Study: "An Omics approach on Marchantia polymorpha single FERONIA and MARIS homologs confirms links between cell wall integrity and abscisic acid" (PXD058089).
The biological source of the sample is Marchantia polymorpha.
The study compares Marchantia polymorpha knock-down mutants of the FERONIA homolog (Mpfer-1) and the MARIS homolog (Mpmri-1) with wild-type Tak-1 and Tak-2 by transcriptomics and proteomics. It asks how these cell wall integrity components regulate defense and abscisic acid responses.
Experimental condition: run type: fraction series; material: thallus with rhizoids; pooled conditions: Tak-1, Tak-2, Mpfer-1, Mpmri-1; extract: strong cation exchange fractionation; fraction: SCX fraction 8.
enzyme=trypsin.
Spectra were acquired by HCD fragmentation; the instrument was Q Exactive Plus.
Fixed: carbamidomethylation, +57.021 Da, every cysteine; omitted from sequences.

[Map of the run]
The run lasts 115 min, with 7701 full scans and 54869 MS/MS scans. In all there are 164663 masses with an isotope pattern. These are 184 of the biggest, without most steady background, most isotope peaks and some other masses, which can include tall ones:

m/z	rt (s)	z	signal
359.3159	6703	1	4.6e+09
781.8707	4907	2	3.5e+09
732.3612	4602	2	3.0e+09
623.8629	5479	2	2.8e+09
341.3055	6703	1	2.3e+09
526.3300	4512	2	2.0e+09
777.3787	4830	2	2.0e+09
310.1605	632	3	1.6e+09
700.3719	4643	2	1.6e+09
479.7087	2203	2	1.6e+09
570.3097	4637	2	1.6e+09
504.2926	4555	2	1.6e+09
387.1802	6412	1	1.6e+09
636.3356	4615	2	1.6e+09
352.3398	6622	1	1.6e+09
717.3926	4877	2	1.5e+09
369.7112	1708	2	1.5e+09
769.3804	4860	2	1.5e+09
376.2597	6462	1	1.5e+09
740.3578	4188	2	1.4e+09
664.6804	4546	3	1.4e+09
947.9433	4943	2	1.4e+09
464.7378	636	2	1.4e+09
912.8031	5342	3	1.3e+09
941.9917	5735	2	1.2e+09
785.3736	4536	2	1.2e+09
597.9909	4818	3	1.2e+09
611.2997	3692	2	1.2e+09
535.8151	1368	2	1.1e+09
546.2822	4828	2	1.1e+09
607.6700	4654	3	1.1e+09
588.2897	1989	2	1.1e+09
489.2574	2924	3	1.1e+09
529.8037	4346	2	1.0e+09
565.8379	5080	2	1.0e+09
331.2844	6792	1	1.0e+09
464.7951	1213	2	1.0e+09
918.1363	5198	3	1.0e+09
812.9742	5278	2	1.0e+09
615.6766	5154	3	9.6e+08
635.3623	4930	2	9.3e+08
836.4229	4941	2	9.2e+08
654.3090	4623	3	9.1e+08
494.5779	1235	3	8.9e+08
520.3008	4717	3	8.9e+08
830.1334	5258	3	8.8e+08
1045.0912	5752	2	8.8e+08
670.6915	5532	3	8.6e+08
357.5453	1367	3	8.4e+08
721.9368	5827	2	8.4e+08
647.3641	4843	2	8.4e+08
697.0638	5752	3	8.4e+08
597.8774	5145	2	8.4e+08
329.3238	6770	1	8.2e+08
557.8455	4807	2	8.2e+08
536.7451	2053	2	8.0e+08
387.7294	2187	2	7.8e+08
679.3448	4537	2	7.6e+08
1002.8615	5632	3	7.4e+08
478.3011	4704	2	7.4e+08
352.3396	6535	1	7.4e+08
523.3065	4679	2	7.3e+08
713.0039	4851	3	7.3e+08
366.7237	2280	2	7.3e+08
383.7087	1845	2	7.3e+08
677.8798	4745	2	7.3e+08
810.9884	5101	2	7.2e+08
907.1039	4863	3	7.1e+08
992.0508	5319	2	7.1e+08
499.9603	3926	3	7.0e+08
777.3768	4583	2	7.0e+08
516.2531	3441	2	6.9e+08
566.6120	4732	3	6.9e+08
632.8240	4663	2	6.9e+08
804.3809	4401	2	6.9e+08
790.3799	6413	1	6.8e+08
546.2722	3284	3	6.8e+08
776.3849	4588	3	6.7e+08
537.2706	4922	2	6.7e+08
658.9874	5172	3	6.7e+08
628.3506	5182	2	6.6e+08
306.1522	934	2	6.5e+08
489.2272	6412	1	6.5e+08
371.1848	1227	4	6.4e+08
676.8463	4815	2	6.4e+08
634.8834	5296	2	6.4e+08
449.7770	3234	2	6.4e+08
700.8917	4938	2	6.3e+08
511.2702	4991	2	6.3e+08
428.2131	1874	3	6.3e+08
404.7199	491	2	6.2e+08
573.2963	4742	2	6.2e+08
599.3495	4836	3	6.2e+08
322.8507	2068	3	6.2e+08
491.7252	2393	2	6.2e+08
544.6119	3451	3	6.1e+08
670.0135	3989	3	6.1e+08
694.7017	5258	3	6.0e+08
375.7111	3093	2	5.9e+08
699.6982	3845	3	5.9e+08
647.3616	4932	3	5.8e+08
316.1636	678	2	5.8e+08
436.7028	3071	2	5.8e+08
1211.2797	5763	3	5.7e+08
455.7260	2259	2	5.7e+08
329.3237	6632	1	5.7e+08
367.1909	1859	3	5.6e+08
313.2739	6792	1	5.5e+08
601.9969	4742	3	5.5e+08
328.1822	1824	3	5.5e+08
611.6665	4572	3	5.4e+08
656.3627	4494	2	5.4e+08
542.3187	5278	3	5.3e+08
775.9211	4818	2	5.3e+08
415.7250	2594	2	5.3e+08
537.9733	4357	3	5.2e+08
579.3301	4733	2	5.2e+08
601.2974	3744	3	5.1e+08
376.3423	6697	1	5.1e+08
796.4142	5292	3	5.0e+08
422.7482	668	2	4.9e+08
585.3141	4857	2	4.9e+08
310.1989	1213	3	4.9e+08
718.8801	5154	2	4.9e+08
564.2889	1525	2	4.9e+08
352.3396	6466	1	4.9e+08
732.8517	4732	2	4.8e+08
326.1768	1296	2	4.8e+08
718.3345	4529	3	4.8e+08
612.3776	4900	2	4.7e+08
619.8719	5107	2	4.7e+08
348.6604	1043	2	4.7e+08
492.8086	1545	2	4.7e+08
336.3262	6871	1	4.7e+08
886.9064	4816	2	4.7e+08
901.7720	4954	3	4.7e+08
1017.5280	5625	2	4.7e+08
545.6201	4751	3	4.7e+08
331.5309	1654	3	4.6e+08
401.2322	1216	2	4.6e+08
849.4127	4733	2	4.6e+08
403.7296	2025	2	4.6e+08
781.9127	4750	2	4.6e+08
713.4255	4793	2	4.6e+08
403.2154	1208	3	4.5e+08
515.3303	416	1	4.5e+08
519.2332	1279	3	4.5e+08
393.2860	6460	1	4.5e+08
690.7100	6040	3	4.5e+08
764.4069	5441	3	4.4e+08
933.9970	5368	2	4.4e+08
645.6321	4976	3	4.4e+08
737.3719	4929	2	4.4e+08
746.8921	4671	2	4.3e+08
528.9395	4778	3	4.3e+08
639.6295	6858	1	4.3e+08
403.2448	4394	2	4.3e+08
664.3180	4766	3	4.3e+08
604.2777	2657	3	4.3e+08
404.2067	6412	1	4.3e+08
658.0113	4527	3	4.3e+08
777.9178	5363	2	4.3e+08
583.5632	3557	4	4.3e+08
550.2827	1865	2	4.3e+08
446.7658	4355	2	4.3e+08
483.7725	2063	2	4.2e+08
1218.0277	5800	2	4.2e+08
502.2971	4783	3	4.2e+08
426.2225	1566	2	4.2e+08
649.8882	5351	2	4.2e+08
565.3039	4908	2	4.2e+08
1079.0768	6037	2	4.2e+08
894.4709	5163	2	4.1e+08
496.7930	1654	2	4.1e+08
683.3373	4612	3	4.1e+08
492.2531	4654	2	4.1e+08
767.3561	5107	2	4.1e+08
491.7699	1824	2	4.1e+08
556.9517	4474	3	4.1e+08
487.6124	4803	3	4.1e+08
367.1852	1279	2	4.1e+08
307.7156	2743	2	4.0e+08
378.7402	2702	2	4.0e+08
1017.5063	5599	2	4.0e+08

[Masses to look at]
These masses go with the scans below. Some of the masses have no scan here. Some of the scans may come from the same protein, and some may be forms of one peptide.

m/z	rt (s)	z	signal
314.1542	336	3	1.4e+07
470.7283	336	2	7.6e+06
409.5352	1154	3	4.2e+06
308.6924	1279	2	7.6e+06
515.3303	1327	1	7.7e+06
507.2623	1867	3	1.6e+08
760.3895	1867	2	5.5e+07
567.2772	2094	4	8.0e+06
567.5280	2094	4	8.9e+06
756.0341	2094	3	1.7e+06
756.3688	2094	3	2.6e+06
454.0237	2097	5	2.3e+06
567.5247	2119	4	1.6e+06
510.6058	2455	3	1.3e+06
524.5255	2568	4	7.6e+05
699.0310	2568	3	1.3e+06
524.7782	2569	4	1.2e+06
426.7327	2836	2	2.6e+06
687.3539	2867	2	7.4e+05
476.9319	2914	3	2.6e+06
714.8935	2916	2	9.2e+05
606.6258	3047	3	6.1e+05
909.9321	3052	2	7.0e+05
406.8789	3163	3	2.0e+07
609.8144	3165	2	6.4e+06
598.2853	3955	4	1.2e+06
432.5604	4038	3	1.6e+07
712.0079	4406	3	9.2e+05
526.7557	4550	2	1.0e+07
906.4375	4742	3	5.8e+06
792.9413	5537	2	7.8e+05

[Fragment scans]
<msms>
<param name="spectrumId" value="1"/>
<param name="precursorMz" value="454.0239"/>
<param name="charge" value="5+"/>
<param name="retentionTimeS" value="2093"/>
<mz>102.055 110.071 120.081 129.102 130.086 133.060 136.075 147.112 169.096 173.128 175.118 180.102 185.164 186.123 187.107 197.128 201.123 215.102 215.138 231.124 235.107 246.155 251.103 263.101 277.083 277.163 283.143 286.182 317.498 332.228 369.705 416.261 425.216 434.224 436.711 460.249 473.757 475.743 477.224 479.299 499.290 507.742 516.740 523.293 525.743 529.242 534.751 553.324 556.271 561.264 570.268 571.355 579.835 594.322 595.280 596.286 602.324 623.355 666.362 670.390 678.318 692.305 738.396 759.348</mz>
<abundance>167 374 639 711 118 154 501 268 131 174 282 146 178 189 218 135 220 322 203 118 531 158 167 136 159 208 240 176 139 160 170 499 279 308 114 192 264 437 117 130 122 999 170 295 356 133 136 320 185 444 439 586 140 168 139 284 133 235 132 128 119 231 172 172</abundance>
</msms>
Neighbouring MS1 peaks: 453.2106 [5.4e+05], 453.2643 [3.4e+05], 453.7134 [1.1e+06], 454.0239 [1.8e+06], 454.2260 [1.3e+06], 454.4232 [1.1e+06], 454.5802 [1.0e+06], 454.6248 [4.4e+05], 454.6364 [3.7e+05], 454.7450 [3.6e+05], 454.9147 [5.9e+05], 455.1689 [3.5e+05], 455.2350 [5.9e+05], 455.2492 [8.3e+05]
Rank 1: VDSEKHPSSTAIM(ox)ENAHGLAR 99%
Ion assignments: 102.055 (imm E), 110.071 (imm H), 175.118 (y1+), 187.107 (a2+), 215.102 (b2+), 246.155 (y2+), 277.163 (y5++), 369.705 (y7++), 416.261 (y4+), 425.216 (y8-H2O++), 434.224 (y8++), 475.743 (y9-CH4SO++), 507.742 (y9++), 525.743 (b10-H2O++), 534.751 (b10++), 553.324 (y5+), 561.264 (b11-H2O++), 570.268 (b11++), 678.318 (b6-H2O+), 738.396 (y7+)

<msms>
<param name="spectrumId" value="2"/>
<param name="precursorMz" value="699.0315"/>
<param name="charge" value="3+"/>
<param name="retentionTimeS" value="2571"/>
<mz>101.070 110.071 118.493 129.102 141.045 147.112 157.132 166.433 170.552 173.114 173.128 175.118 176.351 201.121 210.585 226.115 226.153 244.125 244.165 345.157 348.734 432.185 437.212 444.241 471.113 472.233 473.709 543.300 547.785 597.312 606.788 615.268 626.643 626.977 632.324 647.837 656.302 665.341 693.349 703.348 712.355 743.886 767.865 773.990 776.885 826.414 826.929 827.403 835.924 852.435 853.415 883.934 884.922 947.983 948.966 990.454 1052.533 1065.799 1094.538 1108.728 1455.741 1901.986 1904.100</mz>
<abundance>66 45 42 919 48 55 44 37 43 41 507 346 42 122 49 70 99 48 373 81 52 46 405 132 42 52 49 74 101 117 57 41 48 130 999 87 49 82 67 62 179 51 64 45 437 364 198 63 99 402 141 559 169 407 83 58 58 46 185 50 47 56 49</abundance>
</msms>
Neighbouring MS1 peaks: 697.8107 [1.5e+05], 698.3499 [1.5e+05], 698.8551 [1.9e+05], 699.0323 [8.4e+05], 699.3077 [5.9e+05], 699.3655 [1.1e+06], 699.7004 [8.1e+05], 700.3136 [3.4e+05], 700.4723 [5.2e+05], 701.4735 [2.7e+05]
Rank 1: TVKDVEETVGGNGPRPSGAPK 99%
Ion assignments: 129.102 (y1-H2O+), 147.112 (y1+), 173.128 (a2+), 201.121 (b2+), 226.115 (internal-GAP), 226.153 (y2-H2O+), 244.165 (y2+), 444.241 (b4+), 472.233 (internal-KDVE), 543.300 (b5+), 547.785 (y12++), 597.312 (y13++), 606.788 (b12-NH3++), 632.324 (y19+++), 647.837 (y14++), 665.341 (y20+++), 693.349 (p-NH3+++), 703.348 (y15-H2O++), 712.355 (y15++), 767.865 (y16-H2O++), 776.885 (y16++), 826.414 (y17++), 853.415 (b17-H2O++), 883.934 (y18++), 947.983 (y19++)

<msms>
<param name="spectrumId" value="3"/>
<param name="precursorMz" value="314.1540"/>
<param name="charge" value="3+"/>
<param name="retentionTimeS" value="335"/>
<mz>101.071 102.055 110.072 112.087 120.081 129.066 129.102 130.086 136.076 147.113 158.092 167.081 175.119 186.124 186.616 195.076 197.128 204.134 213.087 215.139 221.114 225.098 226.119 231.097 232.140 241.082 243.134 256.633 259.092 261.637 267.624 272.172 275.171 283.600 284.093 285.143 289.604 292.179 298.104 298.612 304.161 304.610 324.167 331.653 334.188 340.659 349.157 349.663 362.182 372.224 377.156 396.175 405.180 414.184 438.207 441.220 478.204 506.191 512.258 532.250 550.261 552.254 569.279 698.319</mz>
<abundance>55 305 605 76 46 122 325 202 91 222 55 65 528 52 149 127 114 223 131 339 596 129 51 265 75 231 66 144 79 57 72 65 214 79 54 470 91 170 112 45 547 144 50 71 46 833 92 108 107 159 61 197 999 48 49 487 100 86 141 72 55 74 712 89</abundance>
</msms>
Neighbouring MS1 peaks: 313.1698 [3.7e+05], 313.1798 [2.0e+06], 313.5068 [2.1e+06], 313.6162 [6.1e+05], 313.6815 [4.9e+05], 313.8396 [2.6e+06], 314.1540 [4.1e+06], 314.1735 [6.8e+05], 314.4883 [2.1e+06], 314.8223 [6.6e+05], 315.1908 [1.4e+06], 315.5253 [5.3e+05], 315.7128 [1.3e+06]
Rank 1: LEEGAHER 99%
Ion assignments: 101.071 (internal-GA-CO), 102.055 (imm E), 110.072 (imm H), 112.087 (imm R-NH3), 129.066 (internal-GA), 158.092 (y1-NH3+), 175.119 (y1+), 215.139 (a2+), 221.114 (y3++), 231.097 (internal-EE-CO), 241.082 (internal-EE-H2O), 243.134 (b2+), 256.633 (y4++), 259.092 (internal-EE), 285.143 (y5++), 304.161 (y2+), 340.659 (y6-H2O++), 349.663 (y6++), 405.180 (y7-H2O++), 414.184 (y7++), 441.220 (y3+), 512.258 (y4+), 552.254 (y5-NH3+), 569.279 (y5+), 698.319 (y6+)

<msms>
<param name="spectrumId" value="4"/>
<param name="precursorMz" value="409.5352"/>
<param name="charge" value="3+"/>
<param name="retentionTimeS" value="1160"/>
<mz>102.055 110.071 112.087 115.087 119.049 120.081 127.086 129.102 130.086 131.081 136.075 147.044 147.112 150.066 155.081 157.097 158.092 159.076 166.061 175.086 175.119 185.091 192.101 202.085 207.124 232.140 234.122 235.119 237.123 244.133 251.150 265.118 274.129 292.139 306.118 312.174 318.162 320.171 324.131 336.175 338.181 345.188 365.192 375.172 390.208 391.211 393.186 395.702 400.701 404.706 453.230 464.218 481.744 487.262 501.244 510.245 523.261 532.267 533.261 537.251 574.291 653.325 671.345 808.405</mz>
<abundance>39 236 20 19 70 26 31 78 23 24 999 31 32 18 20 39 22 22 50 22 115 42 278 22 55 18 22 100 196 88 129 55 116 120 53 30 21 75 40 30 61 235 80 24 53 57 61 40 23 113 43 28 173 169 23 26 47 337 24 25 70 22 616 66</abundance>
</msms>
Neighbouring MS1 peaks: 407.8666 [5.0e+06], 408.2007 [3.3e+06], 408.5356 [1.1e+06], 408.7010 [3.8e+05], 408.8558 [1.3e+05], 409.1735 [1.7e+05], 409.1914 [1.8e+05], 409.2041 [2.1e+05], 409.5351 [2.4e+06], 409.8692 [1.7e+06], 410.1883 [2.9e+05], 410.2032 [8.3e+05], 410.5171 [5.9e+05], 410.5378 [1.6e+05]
Rank 1: YTGPHPSPGGTR 99%
Ion assignments: 110.071 (imm H), 112.087 (imm R-NH3), 127.086 (internal-GP-CO), 131.081 (internal-TG-CO), 136.075 (imm Y), 155.081 (internal-GP), 157.097 (internal-PS-CO), 158.092 (y1-NH3+), 159.076 (internal-TG), 175.119 (y1+), 185.091 (internal-PS), 207.124 (internal-PH-CO), 235.119 (internal-PH), 237.123 (a2+), 244.133 (y5++), 265.118 (b2+), 292.139 (internal-GPH), 336.175 (y7++), 390.208 (y4+), 393.186 (internal-TGPH), 395.702 (y8-H2O++), 404.706 (y8++), 453.230 (y9++), 481.744 (y10++), 487.262 (y5+), 523.261 (y11-H2O++), 532.267 (y11++), 574.291 (y6+), 671.345 (y7+), 808.405 (y8+)

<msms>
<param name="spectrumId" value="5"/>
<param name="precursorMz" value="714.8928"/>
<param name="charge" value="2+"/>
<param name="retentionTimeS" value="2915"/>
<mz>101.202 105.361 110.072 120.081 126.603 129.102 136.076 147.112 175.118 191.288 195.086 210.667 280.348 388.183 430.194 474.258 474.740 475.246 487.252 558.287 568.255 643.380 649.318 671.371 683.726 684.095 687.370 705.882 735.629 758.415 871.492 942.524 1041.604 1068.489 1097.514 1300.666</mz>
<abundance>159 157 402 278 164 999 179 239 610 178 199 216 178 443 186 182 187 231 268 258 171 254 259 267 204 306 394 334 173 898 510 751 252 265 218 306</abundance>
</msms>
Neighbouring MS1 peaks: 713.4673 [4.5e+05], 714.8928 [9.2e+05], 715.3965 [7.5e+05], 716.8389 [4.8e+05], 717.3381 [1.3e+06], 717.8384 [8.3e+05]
Rank 1: KGSDVAIASPLSQR 99%
Ion assignments: 175.118 (y1+), 388.183 (b4+), 487.252 (b5+), 558.287 (b6+), 643.380 (a7+), 671.371 (b7+), 687.370 (y6+), 705.882 (p-H2O++), 758.415 (y7+), 871.492 (y8+), 942.524 (y9+), 1041.604 (y10+), 1300.666 (y13+)

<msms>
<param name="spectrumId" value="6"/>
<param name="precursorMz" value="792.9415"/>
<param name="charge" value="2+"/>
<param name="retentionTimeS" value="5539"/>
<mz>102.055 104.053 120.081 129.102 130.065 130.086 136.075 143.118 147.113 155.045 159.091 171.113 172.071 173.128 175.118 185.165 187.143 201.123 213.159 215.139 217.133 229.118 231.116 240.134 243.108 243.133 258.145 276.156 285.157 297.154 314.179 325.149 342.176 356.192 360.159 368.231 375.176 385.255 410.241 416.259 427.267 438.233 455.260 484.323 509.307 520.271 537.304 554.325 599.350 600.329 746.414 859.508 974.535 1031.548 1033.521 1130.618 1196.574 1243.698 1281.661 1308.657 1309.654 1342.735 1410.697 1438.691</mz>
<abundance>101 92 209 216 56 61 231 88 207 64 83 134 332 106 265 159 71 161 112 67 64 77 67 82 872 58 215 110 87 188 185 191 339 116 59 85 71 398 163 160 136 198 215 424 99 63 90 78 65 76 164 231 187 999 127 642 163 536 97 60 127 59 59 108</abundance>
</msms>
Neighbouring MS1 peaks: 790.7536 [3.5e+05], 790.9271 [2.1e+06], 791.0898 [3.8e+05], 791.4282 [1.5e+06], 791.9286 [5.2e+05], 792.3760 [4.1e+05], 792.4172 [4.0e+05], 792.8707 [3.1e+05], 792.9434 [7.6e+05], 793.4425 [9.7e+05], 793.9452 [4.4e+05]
Rank 1: GNAVLVGDIFDVPIR 99%
Ion assignments: 120.081 (imm F), 143.118 (internal-AV-CO), 155.045 (b2-NH3+), 171.113 (internal-AV), 172.071 (b2+), 175.118 (y1+), 185.165 (internal-VL-CO), 201.123 (internal-DI-CO), 213.159 (internal-VL), 229.118 (internal-DI), 243.108 (b3+), 285.157 (internal-NAV), 314.179 (a4+), 325.149 (b4-NH3+), 342.176 (b4+), 368.231 (y3-NH3+), 385.255 (y3+), 427.267 (a5+), 438.233 (b5-NH3+), 455.260 (b5+), 484.323 (y4+), 537.304 (b6-NH3+), 554.325 (b6+), 599.350 (y5+), 746.414 (y6+), 859.508 (y7+), 974.535 (y8+), 1031.548 (y9+), 1130.618 (y10+), 1243.698 (y11+)

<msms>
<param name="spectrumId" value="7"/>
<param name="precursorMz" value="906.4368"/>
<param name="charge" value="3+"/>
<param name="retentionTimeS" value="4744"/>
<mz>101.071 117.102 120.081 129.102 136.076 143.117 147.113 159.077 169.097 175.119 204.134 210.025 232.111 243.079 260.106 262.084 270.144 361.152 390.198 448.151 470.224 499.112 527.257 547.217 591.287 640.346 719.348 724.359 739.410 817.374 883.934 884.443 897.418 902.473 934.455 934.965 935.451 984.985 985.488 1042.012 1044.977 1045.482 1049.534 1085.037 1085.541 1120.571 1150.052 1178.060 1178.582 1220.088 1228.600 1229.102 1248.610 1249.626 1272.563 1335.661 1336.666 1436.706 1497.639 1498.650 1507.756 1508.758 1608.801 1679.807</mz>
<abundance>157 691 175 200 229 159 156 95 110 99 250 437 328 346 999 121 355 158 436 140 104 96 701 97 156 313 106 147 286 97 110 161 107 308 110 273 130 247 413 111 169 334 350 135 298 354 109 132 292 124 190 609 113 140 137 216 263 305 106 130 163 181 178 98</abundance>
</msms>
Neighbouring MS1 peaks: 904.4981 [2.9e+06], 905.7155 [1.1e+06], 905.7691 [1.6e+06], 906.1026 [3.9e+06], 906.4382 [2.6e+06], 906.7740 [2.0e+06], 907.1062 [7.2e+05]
Rank 1: VCTGESLTTSATATSQAFYVIHGEGK at M+2 99%
Ion assignments: 101.071 (imm Q), 120.081 (imm F), 129.102 (y1-H2O+), 136.076 (imm Y), 147.113 (y1+), 159.077 (internal-TG), 204.134 (y2+), 232.111 (a2+), 260.106 (b2+), 262.084 (internal-CT), 361.152 (b3+), 390.198 (y4+), 448.151 (internal-CTGE), 527.257 (y5+), 547.217 (b5+), 640.346 (y6+), 739.410 (y7+), 883.934 (y17++), 884.443 (y17++ iso1), 902.473 (y8+), 934.455 (y18++), 984.985 (y19++), 985.488 (y19++ iso1), 1049.534 (y9+), 1085.037 (y21++), 1085.541 (y21++ iso1), 1120.571 (y10+), 1178.060 (y23++), 1220.088 (y24-NH3++), 1228.600 (y24++), 1229.102 (y24++ iso1), 1335.661 (y12+), 1336.666 (y12+ iso1), 1436.706 (y13+), 1507.756 (y14+), 1508.758 (y14+ iso1), 1608.801 (y15+), 1679.807 (y16+)

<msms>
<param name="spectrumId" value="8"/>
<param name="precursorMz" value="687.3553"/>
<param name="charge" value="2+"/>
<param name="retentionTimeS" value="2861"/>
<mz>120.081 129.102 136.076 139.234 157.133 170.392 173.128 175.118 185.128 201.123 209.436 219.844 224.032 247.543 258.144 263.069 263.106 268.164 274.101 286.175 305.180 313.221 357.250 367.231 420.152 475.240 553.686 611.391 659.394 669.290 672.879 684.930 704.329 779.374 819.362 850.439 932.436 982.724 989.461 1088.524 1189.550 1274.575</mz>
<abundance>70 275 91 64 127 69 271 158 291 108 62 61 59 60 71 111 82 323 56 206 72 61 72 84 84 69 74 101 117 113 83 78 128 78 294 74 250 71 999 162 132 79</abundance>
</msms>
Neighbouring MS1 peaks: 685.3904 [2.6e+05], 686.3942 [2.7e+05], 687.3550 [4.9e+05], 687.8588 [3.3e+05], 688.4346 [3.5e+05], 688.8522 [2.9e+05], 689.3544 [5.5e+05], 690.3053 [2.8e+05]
Rank 1: LATVGLDNTEANR 99%
Ion assignments: 157.133 (a2+), 173.128 (internal-TV-CO), 175.118 (y1+), 185.128 (b2+), 201.123 (internal-TV), 258.144 (internal-TVG), 268.164 (b3-H2O+), 286.175 (b3+), 367.231 (b4-H2O+), 704.329 (y6+), 819.362 (y7+), 932.436 (y8+), 989.461 (y9+), 1088.524 (y10+)

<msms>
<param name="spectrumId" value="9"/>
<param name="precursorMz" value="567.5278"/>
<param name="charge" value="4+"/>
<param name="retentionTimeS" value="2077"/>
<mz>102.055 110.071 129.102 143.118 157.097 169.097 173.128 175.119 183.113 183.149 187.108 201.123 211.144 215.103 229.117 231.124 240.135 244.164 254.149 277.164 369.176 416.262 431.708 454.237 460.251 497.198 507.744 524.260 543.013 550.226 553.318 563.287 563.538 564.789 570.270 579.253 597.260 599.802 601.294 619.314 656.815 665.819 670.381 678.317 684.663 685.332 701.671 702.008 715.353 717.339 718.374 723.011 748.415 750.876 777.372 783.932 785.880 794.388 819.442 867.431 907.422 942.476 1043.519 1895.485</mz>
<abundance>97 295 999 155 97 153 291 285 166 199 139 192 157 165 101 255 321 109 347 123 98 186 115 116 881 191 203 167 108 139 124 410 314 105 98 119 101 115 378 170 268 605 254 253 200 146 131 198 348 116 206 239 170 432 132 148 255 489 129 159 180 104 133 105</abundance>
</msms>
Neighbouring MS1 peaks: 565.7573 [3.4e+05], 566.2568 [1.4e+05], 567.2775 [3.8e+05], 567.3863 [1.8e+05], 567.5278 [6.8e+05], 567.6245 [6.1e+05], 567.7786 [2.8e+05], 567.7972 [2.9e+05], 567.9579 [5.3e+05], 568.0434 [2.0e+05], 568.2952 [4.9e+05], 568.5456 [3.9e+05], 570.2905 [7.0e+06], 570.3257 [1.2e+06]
Rank 1: VDSEKHPSSTAIM(ox)ENAHGLAR at M+1 99%
Ion assignments: 102.055 (imm E), 110.071 (imm H), 175.119 (y1+), 187.108 (a2+), 215.103 (b2+), 277.164 (y5++), 416.262 (y4+), 431.708 (b8-H2O++), 507.744 (y9++), 524.260 (y15+++), 553.318 (y5+), 570.270 (b11++), 599.802 (y11++), 678.317 (b6-H2O+), 684.663 (y19+++), 685.332 (y13-NH3++), 723.011 (y20+++), 777.372 (y15-NH3++), 785.880 (y15++), 867.431 (y8+)

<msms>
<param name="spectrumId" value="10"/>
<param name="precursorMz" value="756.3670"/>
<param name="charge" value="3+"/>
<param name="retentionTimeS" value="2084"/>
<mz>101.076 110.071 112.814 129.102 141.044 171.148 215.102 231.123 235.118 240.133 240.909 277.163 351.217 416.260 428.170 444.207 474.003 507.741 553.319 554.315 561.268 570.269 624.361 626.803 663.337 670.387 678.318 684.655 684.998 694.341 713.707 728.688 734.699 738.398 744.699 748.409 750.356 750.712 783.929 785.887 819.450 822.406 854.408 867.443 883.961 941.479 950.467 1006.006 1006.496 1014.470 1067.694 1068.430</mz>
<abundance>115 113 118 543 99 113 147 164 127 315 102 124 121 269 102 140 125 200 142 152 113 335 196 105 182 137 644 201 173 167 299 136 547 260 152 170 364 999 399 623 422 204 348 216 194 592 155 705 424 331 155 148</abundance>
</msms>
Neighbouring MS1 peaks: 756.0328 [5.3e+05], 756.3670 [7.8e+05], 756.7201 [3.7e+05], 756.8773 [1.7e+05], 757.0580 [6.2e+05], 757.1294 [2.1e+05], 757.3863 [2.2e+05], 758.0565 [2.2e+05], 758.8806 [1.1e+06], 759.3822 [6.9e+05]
Rank 1: VDSEKHPSSTAIM(ox)ENAHGLAR at M+1 99%
Ion assignments: 110.071 (imm H), 215.102 (b2+), 277.163 (y5++), 416.260 (y4+), 444.207 (internal-PSSTA), 507.741 (y9++), 553.319 (y5+), 561.268 (b11-H2O++), 570.269 (b11++), 624.361 (y6+), 626.803 (b12++), 678.318 (b6-H2O+), 734.699 (p-CH4SO+++), 738.398 (y7+), 750.356 (p-NH3+++), 785.887 (y15++), 854.408 (y16++), 867.443 (y8+), 1014.470 (y9+)

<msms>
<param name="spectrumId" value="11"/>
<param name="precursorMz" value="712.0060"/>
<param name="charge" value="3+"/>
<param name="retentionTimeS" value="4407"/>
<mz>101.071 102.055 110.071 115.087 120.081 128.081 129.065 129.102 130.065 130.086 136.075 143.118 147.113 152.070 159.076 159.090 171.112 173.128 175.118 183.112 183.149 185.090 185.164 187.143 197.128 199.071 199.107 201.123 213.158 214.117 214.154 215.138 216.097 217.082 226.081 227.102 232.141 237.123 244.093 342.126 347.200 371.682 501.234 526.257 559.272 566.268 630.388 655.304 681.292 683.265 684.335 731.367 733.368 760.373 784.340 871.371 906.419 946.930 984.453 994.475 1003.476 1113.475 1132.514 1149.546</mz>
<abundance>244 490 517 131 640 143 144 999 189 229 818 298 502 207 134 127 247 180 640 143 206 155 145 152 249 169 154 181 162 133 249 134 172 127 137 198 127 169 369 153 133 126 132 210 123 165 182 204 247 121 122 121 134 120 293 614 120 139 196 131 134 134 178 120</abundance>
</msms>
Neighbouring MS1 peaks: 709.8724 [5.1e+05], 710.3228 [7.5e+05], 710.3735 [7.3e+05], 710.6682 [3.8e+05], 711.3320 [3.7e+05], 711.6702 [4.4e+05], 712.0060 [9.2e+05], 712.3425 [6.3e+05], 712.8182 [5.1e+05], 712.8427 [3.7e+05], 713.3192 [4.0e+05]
Rank 1: QISQHPSLEELSEEYSTR at M+1 90%
Ion assignments: 101.071 (a1+), 102.055 (imm E), 110.071 (imm H), 136.075 (imm Y), 175.118 (y1+), 214.154 (a2+), 526.257 (y4+), 566.268 (b10-H2O++), 655.304 (y5+), 760.373 (b7-H2O+), 784.340 (y6+), 871.371 (y7+), 984.453 (y8+), 1003.476 (b9-NH3+), 1132.514 (b10-NH3+), 1149.546 (b10+)

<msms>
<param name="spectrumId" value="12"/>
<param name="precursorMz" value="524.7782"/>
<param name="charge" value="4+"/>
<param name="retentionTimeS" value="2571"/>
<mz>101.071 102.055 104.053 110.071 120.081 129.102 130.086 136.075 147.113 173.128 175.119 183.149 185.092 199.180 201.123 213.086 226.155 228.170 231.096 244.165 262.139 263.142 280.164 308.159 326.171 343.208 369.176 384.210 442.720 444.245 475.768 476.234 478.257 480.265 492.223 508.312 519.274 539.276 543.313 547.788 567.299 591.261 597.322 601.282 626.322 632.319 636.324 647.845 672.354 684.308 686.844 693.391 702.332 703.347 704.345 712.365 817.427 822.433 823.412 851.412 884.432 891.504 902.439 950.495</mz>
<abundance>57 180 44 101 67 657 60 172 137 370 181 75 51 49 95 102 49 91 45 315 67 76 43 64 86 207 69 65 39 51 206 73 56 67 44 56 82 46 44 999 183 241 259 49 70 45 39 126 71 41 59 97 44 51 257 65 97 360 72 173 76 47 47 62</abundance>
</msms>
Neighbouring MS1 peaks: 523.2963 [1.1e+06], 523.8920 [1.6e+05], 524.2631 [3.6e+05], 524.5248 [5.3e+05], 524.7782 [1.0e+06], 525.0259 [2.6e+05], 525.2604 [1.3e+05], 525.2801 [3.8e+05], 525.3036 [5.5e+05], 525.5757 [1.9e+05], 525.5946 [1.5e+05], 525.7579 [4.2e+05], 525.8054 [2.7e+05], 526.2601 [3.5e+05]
Rank 1: TVKDVEETVGGNGPRPSGAPK at M+1 99%
Ion assignments: 102.055 (imm E), 129.102 (y1-H2O+), 130.086 (y1-NH3+), 147.113 (y1+), 173.128 (a2+), 201.123 (b2+), 226.155 (y2-H2O+), 244.165 (y2+), 442.720 (b8-H2O++), 444.245 (b4+), 519.274 (y11++), 539.276 (y6-NH3+), 543.313 (b5+), 547.788 (y12++), 597.322 (y13++), 632.319 (y19+++), 647.845 (y14++), 672.354 (b6+), 712.365 (y15++), 884.432 (b8-H2O+), 902.439 (b8+)

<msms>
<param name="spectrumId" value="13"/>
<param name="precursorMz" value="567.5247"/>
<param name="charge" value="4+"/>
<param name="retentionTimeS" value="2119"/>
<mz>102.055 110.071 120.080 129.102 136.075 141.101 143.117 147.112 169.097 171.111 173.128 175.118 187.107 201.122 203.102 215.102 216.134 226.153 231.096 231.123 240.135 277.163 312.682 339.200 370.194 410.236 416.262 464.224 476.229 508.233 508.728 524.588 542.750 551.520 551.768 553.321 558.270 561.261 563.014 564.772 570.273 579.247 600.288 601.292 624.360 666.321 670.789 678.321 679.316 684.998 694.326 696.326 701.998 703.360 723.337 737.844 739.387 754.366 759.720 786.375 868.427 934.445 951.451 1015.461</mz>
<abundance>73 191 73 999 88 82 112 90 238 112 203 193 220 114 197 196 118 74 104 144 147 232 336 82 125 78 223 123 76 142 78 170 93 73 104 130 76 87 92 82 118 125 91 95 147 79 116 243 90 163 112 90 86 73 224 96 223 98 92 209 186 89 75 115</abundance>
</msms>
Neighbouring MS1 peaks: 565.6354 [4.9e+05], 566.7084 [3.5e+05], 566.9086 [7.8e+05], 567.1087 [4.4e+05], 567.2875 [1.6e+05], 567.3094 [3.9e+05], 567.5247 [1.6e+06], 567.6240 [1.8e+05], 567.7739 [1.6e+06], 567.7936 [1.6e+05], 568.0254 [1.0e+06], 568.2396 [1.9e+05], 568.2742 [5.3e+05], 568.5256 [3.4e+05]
Against scan 1, this peptide measures about 0.99 Da heavier. The peaks in common include scan 1's b2+, b11++, y1+, y4+, y5+ and y5++. Shifted by that mass, divided by the ion's charge: scan 1's y7+ to 739.387, y7++ to 370.194, y9++ to 508.233.
Rank 1: VDSEKHPSSTAIM(ox)EN(deam)AHGLAR 99%
Ion assignments: 102.055 (imm E), 110.071 (imm H), 143.117 (internal-GL-CO), 171.111 (internal-GL), 175.118 (y1+), 187.107 (a2+), 215.102 (b2+), 277.163 (y5++), 312.682 (y6++), 370.194 (y7++), 416.262 (y4+), 508.233 (y9++), 524.588 (y15+++), 551.520 (p-CH4SO++++), 551.768 (p-CH4SO++++ iso1), 553.321 (y5+), 561.261 (b11-H2O++), 563.014 (p-H2O++++), 564.772 (y10++), 570.273 (b11++), 600.288 (y11++), 624.360 (y6+), 678.321 (b6-H2O+), 679.316 (b6-NH3+), 684.998 (y19+++), 694.326 (y13++), 696.326 (b6+), 723.337 (y20+++), 737.844 (y14++), 739.387 (y7+), 786.375 (y15++), 868.427 (y8+), 1015.461 (y9+)

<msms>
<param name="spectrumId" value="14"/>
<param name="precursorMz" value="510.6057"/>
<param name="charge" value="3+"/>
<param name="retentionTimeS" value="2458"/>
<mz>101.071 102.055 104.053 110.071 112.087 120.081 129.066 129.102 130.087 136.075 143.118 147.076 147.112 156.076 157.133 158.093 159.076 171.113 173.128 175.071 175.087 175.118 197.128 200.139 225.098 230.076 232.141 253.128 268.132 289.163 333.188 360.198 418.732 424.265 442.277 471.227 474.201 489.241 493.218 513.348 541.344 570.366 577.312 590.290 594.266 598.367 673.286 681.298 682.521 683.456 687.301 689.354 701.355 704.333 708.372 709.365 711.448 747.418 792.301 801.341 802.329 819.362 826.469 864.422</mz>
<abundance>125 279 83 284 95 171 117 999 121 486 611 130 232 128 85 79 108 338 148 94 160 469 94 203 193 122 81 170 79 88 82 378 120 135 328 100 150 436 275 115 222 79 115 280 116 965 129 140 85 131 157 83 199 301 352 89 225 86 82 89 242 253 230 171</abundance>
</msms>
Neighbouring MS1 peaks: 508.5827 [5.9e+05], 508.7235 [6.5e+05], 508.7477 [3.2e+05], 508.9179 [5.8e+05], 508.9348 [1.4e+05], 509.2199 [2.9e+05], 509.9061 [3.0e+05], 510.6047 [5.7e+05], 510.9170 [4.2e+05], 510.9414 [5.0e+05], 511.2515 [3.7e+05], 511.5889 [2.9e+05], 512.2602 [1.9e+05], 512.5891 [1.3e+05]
Compared with scan 8, the neutral mass is about 156.10 Da heavier. The peaks in common include scan 8's y1+, y6+ and y7+. Shifted by that mass: scan 8's b3+ to 442.277 (b4+ here).
Rank 1: RLATVGLDNTEANR 99%
Ion assignments: 102.055 (imm E), 112.087 (imm R-NH3), 158.093 (y1-NH3+), 175.118 (y1+), 289.163 (y2+), 360.198 (y3+), 424.265 (b4-H2O+), 442.277 (b4+), 471.227 (y4-H2O+), 489.241 (y4+), 513.348 (a5+), 541.344 (b5+), 590.290 (y5+), 598.367 (b6+), 683.456 (a7+), 687.301 (y6-NH3+), 704.333 (y6+), 711.448 (b7+), 801.341 (y7-H2O+), 802.329 (y7-NH3+), 819.362 (y7+), 826.469 (b8+)

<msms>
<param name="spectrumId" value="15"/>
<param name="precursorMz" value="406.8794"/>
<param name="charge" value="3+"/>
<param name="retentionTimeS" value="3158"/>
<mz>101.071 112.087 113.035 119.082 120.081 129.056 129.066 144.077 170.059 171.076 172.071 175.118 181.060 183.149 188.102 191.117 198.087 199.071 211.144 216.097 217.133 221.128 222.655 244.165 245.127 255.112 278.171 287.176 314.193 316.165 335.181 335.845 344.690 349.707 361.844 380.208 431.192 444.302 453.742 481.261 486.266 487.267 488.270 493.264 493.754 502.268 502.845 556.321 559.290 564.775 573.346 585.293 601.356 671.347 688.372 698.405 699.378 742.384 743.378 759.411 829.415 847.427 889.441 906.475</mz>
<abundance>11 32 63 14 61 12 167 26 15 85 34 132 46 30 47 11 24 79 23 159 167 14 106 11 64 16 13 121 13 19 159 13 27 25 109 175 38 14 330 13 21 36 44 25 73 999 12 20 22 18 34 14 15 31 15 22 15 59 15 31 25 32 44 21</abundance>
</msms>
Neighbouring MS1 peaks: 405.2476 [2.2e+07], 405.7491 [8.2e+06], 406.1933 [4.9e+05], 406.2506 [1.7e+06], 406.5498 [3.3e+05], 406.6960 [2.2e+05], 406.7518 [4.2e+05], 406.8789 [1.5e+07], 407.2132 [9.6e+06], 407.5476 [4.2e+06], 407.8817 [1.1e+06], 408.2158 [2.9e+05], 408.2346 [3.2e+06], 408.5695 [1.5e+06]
Rank 1: TNPFADELRR 99%
Ion assignments: 112.087 (imm R-NH3), 120.081 (imm F), 175.118 (y1+), 188.102 (a2+), 198.087 (b2-H2O+), 199.071 (b2-NH3+), 216.097 (b2+), 217.133 (internal-PF-CO), 222.655 (y3++), 245.127 (internal-PF), 278.171 (y4-H2O++), 287.176 (y4++), 314.193 (y2-NH3+), 316.165 (internal-PFA), 335.181 (y8+++), 344.690 (y5++), 380.208 (y6++), 431.192 (internal-PFAD), 444.302 (y3+), 453.742 (y7++), 493.264 (y8-H2O++), 493.754 (y8-NH3++), 502.268 (y8++), 556.321 (y4-NH3+), 559.290 (y9++), 573.346 (y4+), 671.347 (y5-NH3+), 688.372 (y5+), 742.384 (y6-NH3+), 759.411 (y6+), 906.475 (y7+)

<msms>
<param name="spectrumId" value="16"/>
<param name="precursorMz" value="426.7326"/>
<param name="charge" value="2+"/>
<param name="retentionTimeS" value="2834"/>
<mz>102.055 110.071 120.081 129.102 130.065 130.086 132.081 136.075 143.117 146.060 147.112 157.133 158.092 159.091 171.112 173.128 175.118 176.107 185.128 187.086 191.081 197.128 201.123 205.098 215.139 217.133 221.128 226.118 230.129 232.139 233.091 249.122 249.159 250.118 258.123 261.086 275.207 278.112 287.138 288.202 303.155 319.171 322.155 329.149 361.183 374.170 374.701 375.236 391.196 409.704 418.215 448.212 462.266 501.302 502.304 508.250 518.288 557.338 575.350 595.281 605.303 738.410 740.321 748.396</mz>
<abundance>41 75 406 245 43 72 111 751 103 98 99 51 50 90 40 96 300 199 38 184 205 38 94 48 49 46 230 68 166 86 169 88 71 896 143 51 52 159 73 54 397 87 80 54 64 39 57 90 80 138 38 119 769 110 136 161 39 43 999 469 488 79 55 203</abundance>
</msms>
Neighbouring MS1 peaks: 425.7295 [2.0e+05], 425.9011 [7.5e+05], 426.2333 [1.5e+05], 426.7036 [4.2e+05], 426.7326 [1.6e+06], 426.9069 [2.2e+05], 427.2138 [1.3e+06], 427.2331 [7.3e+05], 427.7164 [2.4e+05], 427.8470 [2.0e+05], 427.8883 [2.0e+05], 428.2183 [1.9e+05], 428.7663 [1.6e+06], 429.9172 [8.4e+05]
Rank 1: NYLSSIR 99%
Ion assignments: 136.075 (imm Y), 158.092 (y1-NH3+), 173.128 (internal-LS-CO), 175.118 (y1+), 201.123 (internal-LS), 250.118 (a2+), 261.086 (b2-NH3+), 278.112 (b2+), 288.202 (y2+), 374.170 (b3-NH3+), 375.236 (y3+), 391.196 (b3+), 418.215 (p-NH3++), 462.266 (y4+), 557.338 (y5-H2O+), 575.350 (y5+), 738.410 (y6+)

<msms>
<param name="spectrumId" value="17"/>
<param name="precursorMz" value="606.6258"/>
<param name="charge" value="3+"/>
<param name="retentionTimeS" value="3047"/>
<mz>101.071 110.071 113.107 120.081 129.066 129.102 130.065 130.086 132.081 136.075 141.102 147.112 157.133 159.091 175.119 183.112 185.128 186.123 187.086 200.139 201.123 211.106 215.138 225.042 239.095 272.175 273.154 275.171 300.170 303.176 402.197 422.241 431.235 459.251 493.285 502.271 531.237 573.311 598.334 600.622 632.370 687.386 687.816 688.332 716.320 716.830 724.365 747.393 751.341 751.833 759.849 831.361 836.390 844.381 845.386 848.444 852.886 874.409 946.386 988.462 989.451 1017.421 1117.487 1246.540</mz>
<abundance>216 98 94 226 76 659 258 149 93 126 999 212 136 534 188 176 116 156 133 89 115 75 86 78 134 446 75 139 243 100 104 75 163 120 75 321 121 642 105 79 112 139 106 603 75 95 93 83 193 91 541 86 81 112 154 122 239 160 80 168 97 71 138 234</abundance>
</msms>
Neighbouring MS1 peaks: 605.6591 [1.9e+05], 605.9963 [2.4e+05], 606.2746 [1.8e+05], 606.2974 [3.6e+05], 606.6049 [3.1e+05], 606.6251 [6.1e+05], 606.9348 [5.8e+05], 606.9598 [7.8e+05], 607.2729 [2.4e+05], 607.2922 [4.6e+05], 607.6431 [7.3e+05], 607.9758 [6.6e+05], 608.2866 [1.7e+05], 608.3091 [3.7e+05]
Rank 1: IWSGKEENWDAAQQR 99%
Ion assignments: 101.071 (imm Q), 159.091 (imm W), 175.119 (y1+), 186.123 (internal-GK), 272.175 (a2+), 273.154 (internal-SGK), 300.170 (b2+), 303.176 (y2+), 402.197 (internal-SGKE), 431.235 (y3+), 502.271 (y4+), 573.311 (y5+), 600.622 (p-H2O+++), 687.816 (y11++), 688.332 (y6+), 751.341 (y13-NH3++), 759.849 (y13++), 844.381 (y14-NH3++), 852.886 (y14++), 874.409 (y7+), 988.462 (y8+), 1117.487 (y9+), 1246.540 (y10+)

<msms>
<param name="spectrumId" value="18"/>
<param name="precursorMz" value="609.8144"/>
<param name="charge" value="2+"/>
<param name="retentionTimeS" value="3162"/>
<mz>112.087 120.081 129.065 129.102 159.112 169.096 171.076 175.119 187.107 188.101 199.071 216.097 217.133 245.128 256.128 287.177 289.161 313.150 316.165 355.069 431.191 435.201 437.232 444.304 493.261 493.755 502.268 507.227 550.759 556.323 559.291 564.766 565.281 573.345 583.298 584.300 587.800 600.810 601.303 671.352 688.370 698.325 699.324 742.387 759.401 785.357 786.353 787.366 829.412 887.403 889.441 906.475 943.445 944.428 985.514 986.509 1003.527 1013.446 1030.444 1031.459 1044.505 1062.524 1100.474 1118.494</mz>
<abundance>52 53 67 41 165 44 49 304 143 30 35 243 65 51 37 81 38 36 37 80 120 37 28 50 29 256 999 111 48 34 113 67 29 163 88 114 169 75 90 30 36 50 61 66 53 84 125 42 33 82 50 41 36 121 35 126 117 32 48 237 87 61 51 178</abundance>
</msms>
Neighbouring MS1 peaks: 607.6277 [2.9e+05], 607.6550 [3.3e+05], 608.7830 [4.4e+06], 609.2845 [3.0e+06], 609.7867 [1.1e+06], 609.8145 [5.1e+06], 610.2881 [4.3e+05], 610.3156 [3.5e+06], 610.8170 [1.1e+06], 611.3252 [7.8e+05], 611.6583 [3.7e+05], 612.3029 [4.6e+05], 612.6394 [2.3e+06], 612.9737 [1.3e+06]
Same neutral mass as scan 15, in a different charge state and at about the same time. Shared peaks include scan 15's y1+, y3+, y4+, y5+, y6+, y7+, y8++ and y9++.
Rank 1: TNPFADELRR 99%
Ion assignments: 112.087 (imm R-NH3), 120.081 (imm F), 175.119 (y1+), 188.101 (a2+), 199.071 (b2-NH3+), 216.097 (b2+), 217.133 (internal-PF-CO), 245.128 (internal-PF), 313.150 (b3+), 316.165 (internal-PFA), 431.191 (internal-PFAD), 444.304 (y3+), 493.261 (y8-H2O++), 493.755 (y8-NH3++), 502.268 (y8++), 556.323 (y4-NH3+), 559.291 (y9++), 573.345 (y4+), 600.810 (p-H2O++), 601.303 (p-NH3++), 671.352 (y5-NH3+), 688.370 (y5+), 742.387 (y6-NH3+), 759.401 (y6+), 889.441 (y7-NH3+), 906.475 (y7+), 985.514 (y8-H2O+), 986.509 (y8-NH3+), 1003.527 (y8+), 1044.505 (b9+)

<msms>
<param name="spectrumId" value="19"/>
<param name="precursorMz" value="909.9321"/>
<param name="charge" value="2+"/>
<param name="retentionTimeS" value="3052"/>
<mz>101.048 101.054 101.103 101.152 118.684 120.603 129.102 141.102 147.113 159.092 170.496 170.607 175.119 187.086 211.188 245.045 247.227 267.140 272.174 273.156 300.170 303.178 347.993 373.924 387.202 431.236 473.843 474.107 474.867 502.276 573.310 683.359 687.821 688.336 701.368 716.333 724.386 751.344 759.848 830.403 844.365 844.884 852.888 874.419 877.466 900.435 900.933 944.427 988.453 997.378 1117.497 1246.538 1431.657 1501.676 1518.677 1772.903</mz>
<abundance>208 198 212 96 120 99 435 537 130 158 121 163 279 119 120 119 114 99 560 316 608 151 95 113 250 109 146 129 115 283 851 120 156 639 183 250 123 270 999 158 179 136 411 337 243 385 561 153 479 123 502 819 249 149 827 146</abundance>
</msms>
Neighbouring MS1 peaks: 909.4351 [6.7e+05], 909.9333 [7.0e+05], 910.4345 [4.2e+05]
Rank 1: IWSGKEENWDAAQQR at M+1 99%
Ion assignments: 159.092 (imm W), 175.119 (y1+), 272.174 (a2+), 273.156 (internal-SGK), 300.170 (b2+), 303.178 (y2+), 387.202 (b3+), 431.236 (y3+), 502.276 (y4+), 573.310 (y5+), 687.821 (y11++), 688.336 (y6+), 701.368 (b6+), 716.333 (y12++), 751.344 (y13-NH3++), 759.848 (y13++), 830.403 (b7+), 844.365 (y14-NH3++), 852.888 (y14++), 874.419 (y7+), 900.435 (p-H2O++), 900.933 (p-H2O++ iso1), 988.453 (y8+), 1117.497 (y9+), 1246.538 (y10+), 1431.657 (y12+), 1501.676 (y13-NH3+), 1518.677 (y13+)

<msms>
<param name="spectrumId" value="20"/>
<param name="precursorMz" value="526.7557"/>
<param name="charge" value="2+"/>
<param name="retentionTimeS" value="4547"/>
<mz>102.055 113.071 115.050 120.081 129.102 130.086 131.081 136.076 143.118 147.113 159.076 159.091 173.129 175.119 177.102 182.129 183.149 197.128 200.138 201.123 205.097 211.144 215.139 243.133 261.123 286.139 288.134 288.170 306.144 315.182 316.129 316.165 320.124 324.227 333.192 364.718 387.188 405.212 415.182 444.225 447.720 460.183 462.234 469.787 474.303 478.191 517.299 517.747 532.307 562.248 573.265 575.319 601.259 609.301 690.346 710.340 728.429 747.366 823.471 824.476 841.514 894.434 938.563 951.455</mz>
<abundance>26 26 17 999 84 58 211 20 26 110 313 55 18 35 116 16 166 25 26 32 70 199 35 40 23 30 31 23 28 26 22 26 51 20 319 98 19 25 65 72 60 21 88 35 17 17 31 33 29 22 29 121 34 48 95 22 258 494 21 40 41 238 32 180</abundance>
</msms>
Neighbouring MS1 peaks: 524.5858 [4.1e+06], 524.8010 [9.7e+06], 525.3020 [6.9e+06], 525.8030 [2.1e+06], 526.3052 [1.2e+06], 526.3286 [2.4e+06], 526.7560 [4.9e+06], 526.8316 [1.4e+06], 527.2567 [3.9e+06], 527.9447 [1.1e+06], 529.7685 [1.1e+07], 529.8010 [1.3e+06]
Rank 1: TGFGDIEWK 99%
Ion assignments: 102.055 (imm E), 120.081 (imm F), 129.102 (y1-H2O+), 130.086 (y1-NH3+), 131.081 (a2+), 147.113 (y1+), 159.076 (b2+), 159.091 (imm W), 177.102 (internal-GF-CO), 205.097 (internal-GF), 215.139 (internal-IE-CO), 243.133 (internal-IE), 286.139 (internal-GDI), 288.134 (b3-H2O+), 306.144 (b3+), 315.182 (y2-H2O+), 316.129 (internal-EW), 316.165 (y2-NH3+), 320.124 (internal-FGD), 333.192 (y2+), 415.182 (internal-GDIE), 444.225 (y3-H2O+), 447.720 (y7++), 460.183 (b5-H2O+), 462.234 (y3+), 478.191 (b5+), 517.747 (p-H2O++), 573.265 (b6-H2O+), 575.319 (y4+), 690.346 (y5+), 747.366 (y6+), 894.434 (y7+), 951.455 (y8+)
Another precursor seems to contribute: IPLPVSLANK (2+, m/z 526.33): 211.144 (b2+), 324.227 (b3+), 532.307 (y5+), 728.429 (y7+), 841.514 (y8+), 938.563 (y9+)

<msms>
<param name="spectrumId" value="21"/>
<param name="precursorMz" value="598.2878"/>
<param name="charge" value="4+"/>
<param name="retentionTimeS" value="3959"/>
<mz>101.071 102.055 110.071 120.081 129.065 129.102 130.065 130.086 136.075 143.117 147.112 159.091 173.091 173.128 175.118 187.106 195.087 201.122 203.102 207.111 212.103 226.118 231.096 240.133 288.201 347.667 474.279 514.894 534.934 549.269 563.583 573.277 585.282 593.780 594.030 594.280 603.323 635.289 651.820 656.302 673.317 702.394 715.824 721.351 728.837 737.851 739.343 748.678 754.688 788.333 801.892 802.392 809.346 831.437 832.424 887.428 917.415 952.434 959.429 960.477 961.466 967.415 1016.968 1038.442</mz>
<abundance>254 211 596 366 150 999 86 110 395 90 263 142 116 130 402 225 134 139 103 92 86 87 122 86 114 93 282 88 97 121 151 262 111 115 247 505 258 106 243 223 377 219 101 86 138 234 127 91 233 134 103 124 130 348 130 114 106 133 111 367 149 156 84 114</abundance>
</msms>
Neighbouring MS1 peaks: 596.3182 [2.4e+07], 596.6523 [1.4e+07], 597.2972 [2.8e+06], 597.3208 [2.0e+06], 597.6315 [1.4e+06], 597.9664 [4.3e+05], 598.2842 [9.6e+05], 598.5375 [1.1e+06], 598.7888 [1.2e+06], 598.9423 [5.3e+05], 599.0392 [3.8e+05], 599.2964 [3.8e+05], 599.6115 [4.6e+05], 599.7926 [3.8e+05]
Rank 1: KGATEADDKEFTHEEVEWLR 99%
Ion assignments: 101.071 (internal-GA-CO), 102.055 (imm E), 110.071 (imm H), 120.081 (b3-H2O++), 129.065 (internal-GA), 159.091 (imm W), 173.091 (internal-AT), 175.118 (y1+), 203.102 (internal-TE-CO), 231.096 (internal-TE), 240.133 (b3-NH3+), 288.201 (y2+), 474.279 (y3+), 534.934 (y12+++), 549.269 (y8++), 563.583 (b15+++), 573.277 (y13+++), 593.780 (p-H2O++++), 594.030 (p-NH3++++), 594.280 (p-NH3++++ iso1), 603.323 (y4+), 635.289 (y15+++), 673.317 (b7+), 702.394 (y5+), 715.824 (b13++), 728.837 (y11-H2O++), 737.851 (y11++), 739.343 (b19+++), 754.688 (y19+++), 788.333 (b8+), 801.892 (y12++), 802.392 (y12++ iso1), 831.437 (y6+), 952.434 (y15++), 960.477 (y7+), 1016.968 (y16++)

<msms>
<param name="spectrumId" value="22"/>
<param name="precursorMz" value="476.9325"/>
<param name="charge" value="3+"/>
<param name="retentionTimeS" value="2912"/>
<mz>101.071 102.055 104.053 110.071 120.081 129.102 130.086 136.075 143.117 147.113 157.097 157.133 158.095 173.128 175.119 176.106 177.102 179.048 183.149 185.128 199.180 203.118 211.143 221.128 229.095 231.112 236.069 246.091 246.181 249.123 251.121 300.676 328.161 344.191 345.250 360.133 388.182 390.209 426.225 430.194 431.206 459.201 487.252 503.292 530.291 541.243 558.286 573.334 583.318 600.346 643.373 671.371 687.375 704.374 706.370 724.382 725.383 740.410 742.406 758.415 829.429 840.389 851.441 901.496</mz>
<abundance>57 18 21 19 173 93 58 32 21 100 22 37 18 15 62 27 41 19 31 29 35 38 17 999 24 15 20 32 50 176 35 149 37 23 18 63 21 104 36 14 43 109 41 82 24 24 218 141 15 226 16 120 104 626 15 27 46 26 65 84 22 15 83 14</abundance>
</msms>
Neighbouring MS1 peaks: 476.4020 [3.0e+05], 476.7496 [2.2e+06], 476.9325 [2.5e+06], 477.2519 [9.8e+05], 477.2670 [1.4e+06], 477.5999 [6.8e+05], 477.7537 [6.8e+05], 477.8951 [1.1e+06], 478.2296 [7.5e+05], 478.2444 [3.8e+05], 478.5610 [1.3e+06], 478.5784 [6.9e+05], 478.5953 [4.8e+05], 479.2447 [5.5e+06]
Same neutral mass as scan 5, at another charge and at about the same time. The peaks in common include scan 5's b4+, b5+, b6+, b7+, y1+, y6+ and y7+.
Rank 1: KGSDVAIASPLSQR 99%
Ion assignments: 101.071 (imm Q), 158.095 (y1-NH3+), 175.119 (y1+), 300.676 (y5++), 344.191 (y6++), 388.182 (b4+), 390.209 (y3+), 487.252 (b5+), 503.292 (y4+), 530.291 (a6+), 558.286 (b6+), 583.318 (y5-NH3+), 600.346 (y5+), 643.373 (a7+), 671.371 (b7+), 687.375 (y6+), 725.383 (b8-NH3+), 740.410 (y7-H2O+), 742.406 (b8+), 758.415 (y7+), 829.429 (b9+)

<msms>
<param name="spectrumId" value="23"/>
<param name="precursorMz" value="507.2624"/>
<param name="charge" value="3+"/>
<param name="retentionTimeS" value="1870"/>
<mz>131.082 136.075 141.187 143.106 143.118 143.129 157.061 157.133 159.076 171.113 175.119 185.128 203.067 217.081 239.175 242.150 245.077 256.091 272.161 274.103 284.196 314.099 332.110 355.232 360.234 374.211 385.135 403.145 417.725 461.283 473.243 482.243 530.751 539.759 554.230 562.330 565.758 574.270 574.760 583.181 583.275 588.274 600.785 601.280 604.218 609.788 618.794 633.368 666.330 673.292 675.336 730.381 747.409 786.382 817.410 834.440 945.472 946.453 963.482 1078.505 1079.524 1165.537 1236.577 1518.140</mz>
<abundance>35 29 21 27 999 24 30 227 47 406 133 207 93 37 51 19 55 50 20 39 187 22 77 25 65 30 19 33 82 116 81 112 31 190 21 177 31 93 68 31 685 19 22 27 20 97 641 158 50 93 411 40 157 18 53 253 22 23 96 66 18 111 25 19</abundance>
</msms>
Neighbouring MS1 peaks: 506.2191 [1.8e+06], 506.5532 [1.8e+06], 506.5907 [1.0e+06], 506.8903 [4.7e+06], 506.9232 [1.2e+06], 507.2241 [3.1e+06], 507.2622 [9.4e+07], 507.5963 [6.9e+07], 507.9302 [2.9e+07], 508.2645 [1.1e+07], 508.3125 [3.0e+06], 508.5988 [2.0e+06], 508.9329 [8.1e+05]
Rank 1: GILASDESNATTGKR 99%
Ion assignments: 131.082 (internal-AS-CO), 143.118 (a2+), 157.133 (internal-LA-CO), 159.076 (internal-AS), 171.113 (b2+), 175.119 (y1+), 185.128 (internal-LA), 203.067 (internal-SD), 217.081 (internal-ES), 245.077 (internal-DE), 256.091 (internal-ASD-H2O), 272.161 (internal-LAS), 274.103 (internal-ASD), 284.196 (b3+), 314.099 (internal-SDE-H2O), 332.110 (internal-SDE), 355.232 (b4+), 360.234 (y3+), 374.211 (y7++), 403.145 (internal-ASDE), 417.725 (y8++), 461.283 (y4+), 473.243 (y9-H2O++), 482.243 (y9++), 530.751 (y10-H2O++), 539.759 (y10++), 562.330 (y5+), 574.270 (y11-H2O++), 574.760 (y11-NH3++), 583.275 (y11++), 609.788 (y12-H2O++), 618.794 (y12++), 633.368 (y6+), 666.330 (y13-H2O++), 675.336 (y13++), 730.381 (y7-NH3+), 747.409 (y7+), 817.410 (y8-NH3+), 834.440 (y8+), 945.472 (y9-H2O+), 946.453 (y9-NH3+), 963.482 (y9+), 1078.505 (y10+), 1165.537 (y11+), 1236.577 (y12+)

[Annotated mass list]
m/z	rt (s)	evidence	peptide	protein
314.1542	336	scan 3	LEEGAHER	Cupin 2 conserved barrel domain-containing protein (A0A176VLB1)
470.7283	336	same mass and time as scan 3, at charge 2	LEEGAHER	Cupin 2 conserved barrel domain-containing protein (A0A176VLB1)
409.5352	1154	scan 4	YTGPHPSPGGTR	Fructose-bisphosphate aldolase (A0A176W6T7)
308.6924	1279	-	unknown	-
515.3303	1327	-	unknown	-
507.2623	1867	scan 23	GILASDESNATTGKR	Fructose-bisphosphate aldolase (A0A176W6T7)
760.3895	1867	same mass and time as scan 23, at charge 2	GILASDESNATTGKR	Fructose-bisphosphate aldolase (A0A176W6T7)
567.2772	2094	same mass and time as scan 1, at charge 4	VDSEKHPSSTAIM(ox)ENAHGLAR	Fructose-bisphosphate aldolase (A0A176W6T7)
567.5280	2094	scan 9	VDSEKHPSSTAIM(ox)ENAHGLAR at M+1	Fructose-bisphosphate aldolase (A0A176W6T7)
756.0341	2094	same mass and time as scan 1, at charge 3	VDSEKHPSSTAIM(ox)ENAHGLAR	Fructose-bisphosphate aldolase (A0A176W6T7)
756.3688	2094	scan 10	VDSEKHPSSTAIM(ox)ENAHGLAR at M+1	Fructose-bisphosphate aldolase (A0A176W6T7)
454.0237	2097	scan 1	VDSEKHPSSTAIM(ox)ENAHGLAR	Fructose-bisphosphate aldolase (A0A176W6T7)
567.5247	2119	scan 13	VDSEKHPSSTAIM(ox)EN(deam)AHGLAR	Fructose-bisphosphate aldolase (A0A176W6T7)
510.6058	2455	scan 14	RLATVGLDNTEANR	Fructose-bisphosphate aldolase (A0A176W6T7)
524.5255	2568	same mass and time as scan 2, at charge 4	TVKDVEETVGGNGPRPSGAPK	Myb-like domain-containing protein (A0A176WA73)
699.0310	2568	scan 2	TVKDVEETVGGNGPRPSGAPK	Myb-like domain-containing protein (A0A176WA73)
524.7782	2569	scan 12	TVKDVEETVGGNGPRPSGAPK at M+1	Myb-like domain-containing protein (A0A176WA73)
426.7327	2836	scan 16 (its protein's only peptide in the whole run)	NYLSSIR	Uncharacterized protein (A0A176VC38) (rests on one peptide)
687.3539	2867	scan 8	LATVGLDNTEANR	Fructose-bisphosphate aldolase (A0A176W6T7)
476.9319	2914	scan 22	KGSDVAIASPLSQR	Myb-like domain-containing protein (A0A176WA73)
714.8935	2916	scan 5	KGSDVAIASPLSQR	Myb-like domain-containing protein (A0A176WA73)
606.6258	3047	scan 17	IWSGKEENWDAAQQR	Fructose-bisphosphate aldolase (A0A176W6T7)
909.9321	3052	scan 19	IWSGKEENWDAAQQR at M+1	Fructose-bisphosphate aldolase (A0A176W6T7)
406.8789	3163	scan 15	TNPFADELRR	Fructose-bisphosphate aldolase (A0A176W6T7)
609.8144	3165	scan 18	TNPFADELRR	Fructose-bisphosphate aldolase (A0A176W6T7)
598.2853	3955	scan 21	KGATEADDKEFTHEEVEWLR	Myb-like domain-containing protein (A0A176WA73)
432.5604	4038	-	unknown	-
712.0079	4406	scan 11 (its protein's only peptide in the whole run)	QISQHPSLEELSEEYSTR at M+1	Nucleoporin Nup188 N-terminal subdomain III domain-containing protein (A0AAF6ARN0) (rests on one peptide)
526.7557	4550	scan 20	TGFGDIEWK	Cupin 2 conserved barrel domain-containing protein (A0A176VLB1)
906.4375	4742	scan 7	VCTGESLTTSATATSQAFYVIHGEGK at M+2	Cupin 2 conserved barrel domain-containing protein (A0A176VLB1)
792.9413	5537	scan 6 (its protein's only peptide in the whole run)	GNAVLVGDIFDVPIR	Large ribosomal subunit protein uL4m (A0A176VNE9) (rests on one peptide)

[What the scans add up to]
- Scans 1, 4, 8, 9, 10, 13, 14, 15, 17, 18, 19 and 23: 7 peptides of Fructose-bisphosphate aldolase (AXG93_684s1190, A0A176W6T7). These scans cover residues 84-93, 104-131, 228-248, 387-401 and 417-428 of its 440 residues.
- Scans 2, 5, 12, 21 and 22: 3 peptides of Myb-like domain-containing protein (AXG93_3102s1010, A0A176WA73). These scans cover residues 189-209, 220-239 and 295-308 of its 399 residues.
- Scans 3, 7 and 20: 3 peptides of Cupin 2 conserved barrel domain-containing protein (AXG93_3661s1370, A0A176VLB1). These scans cover residues 155-180, 183-191 and 264-271 of its 407 residues.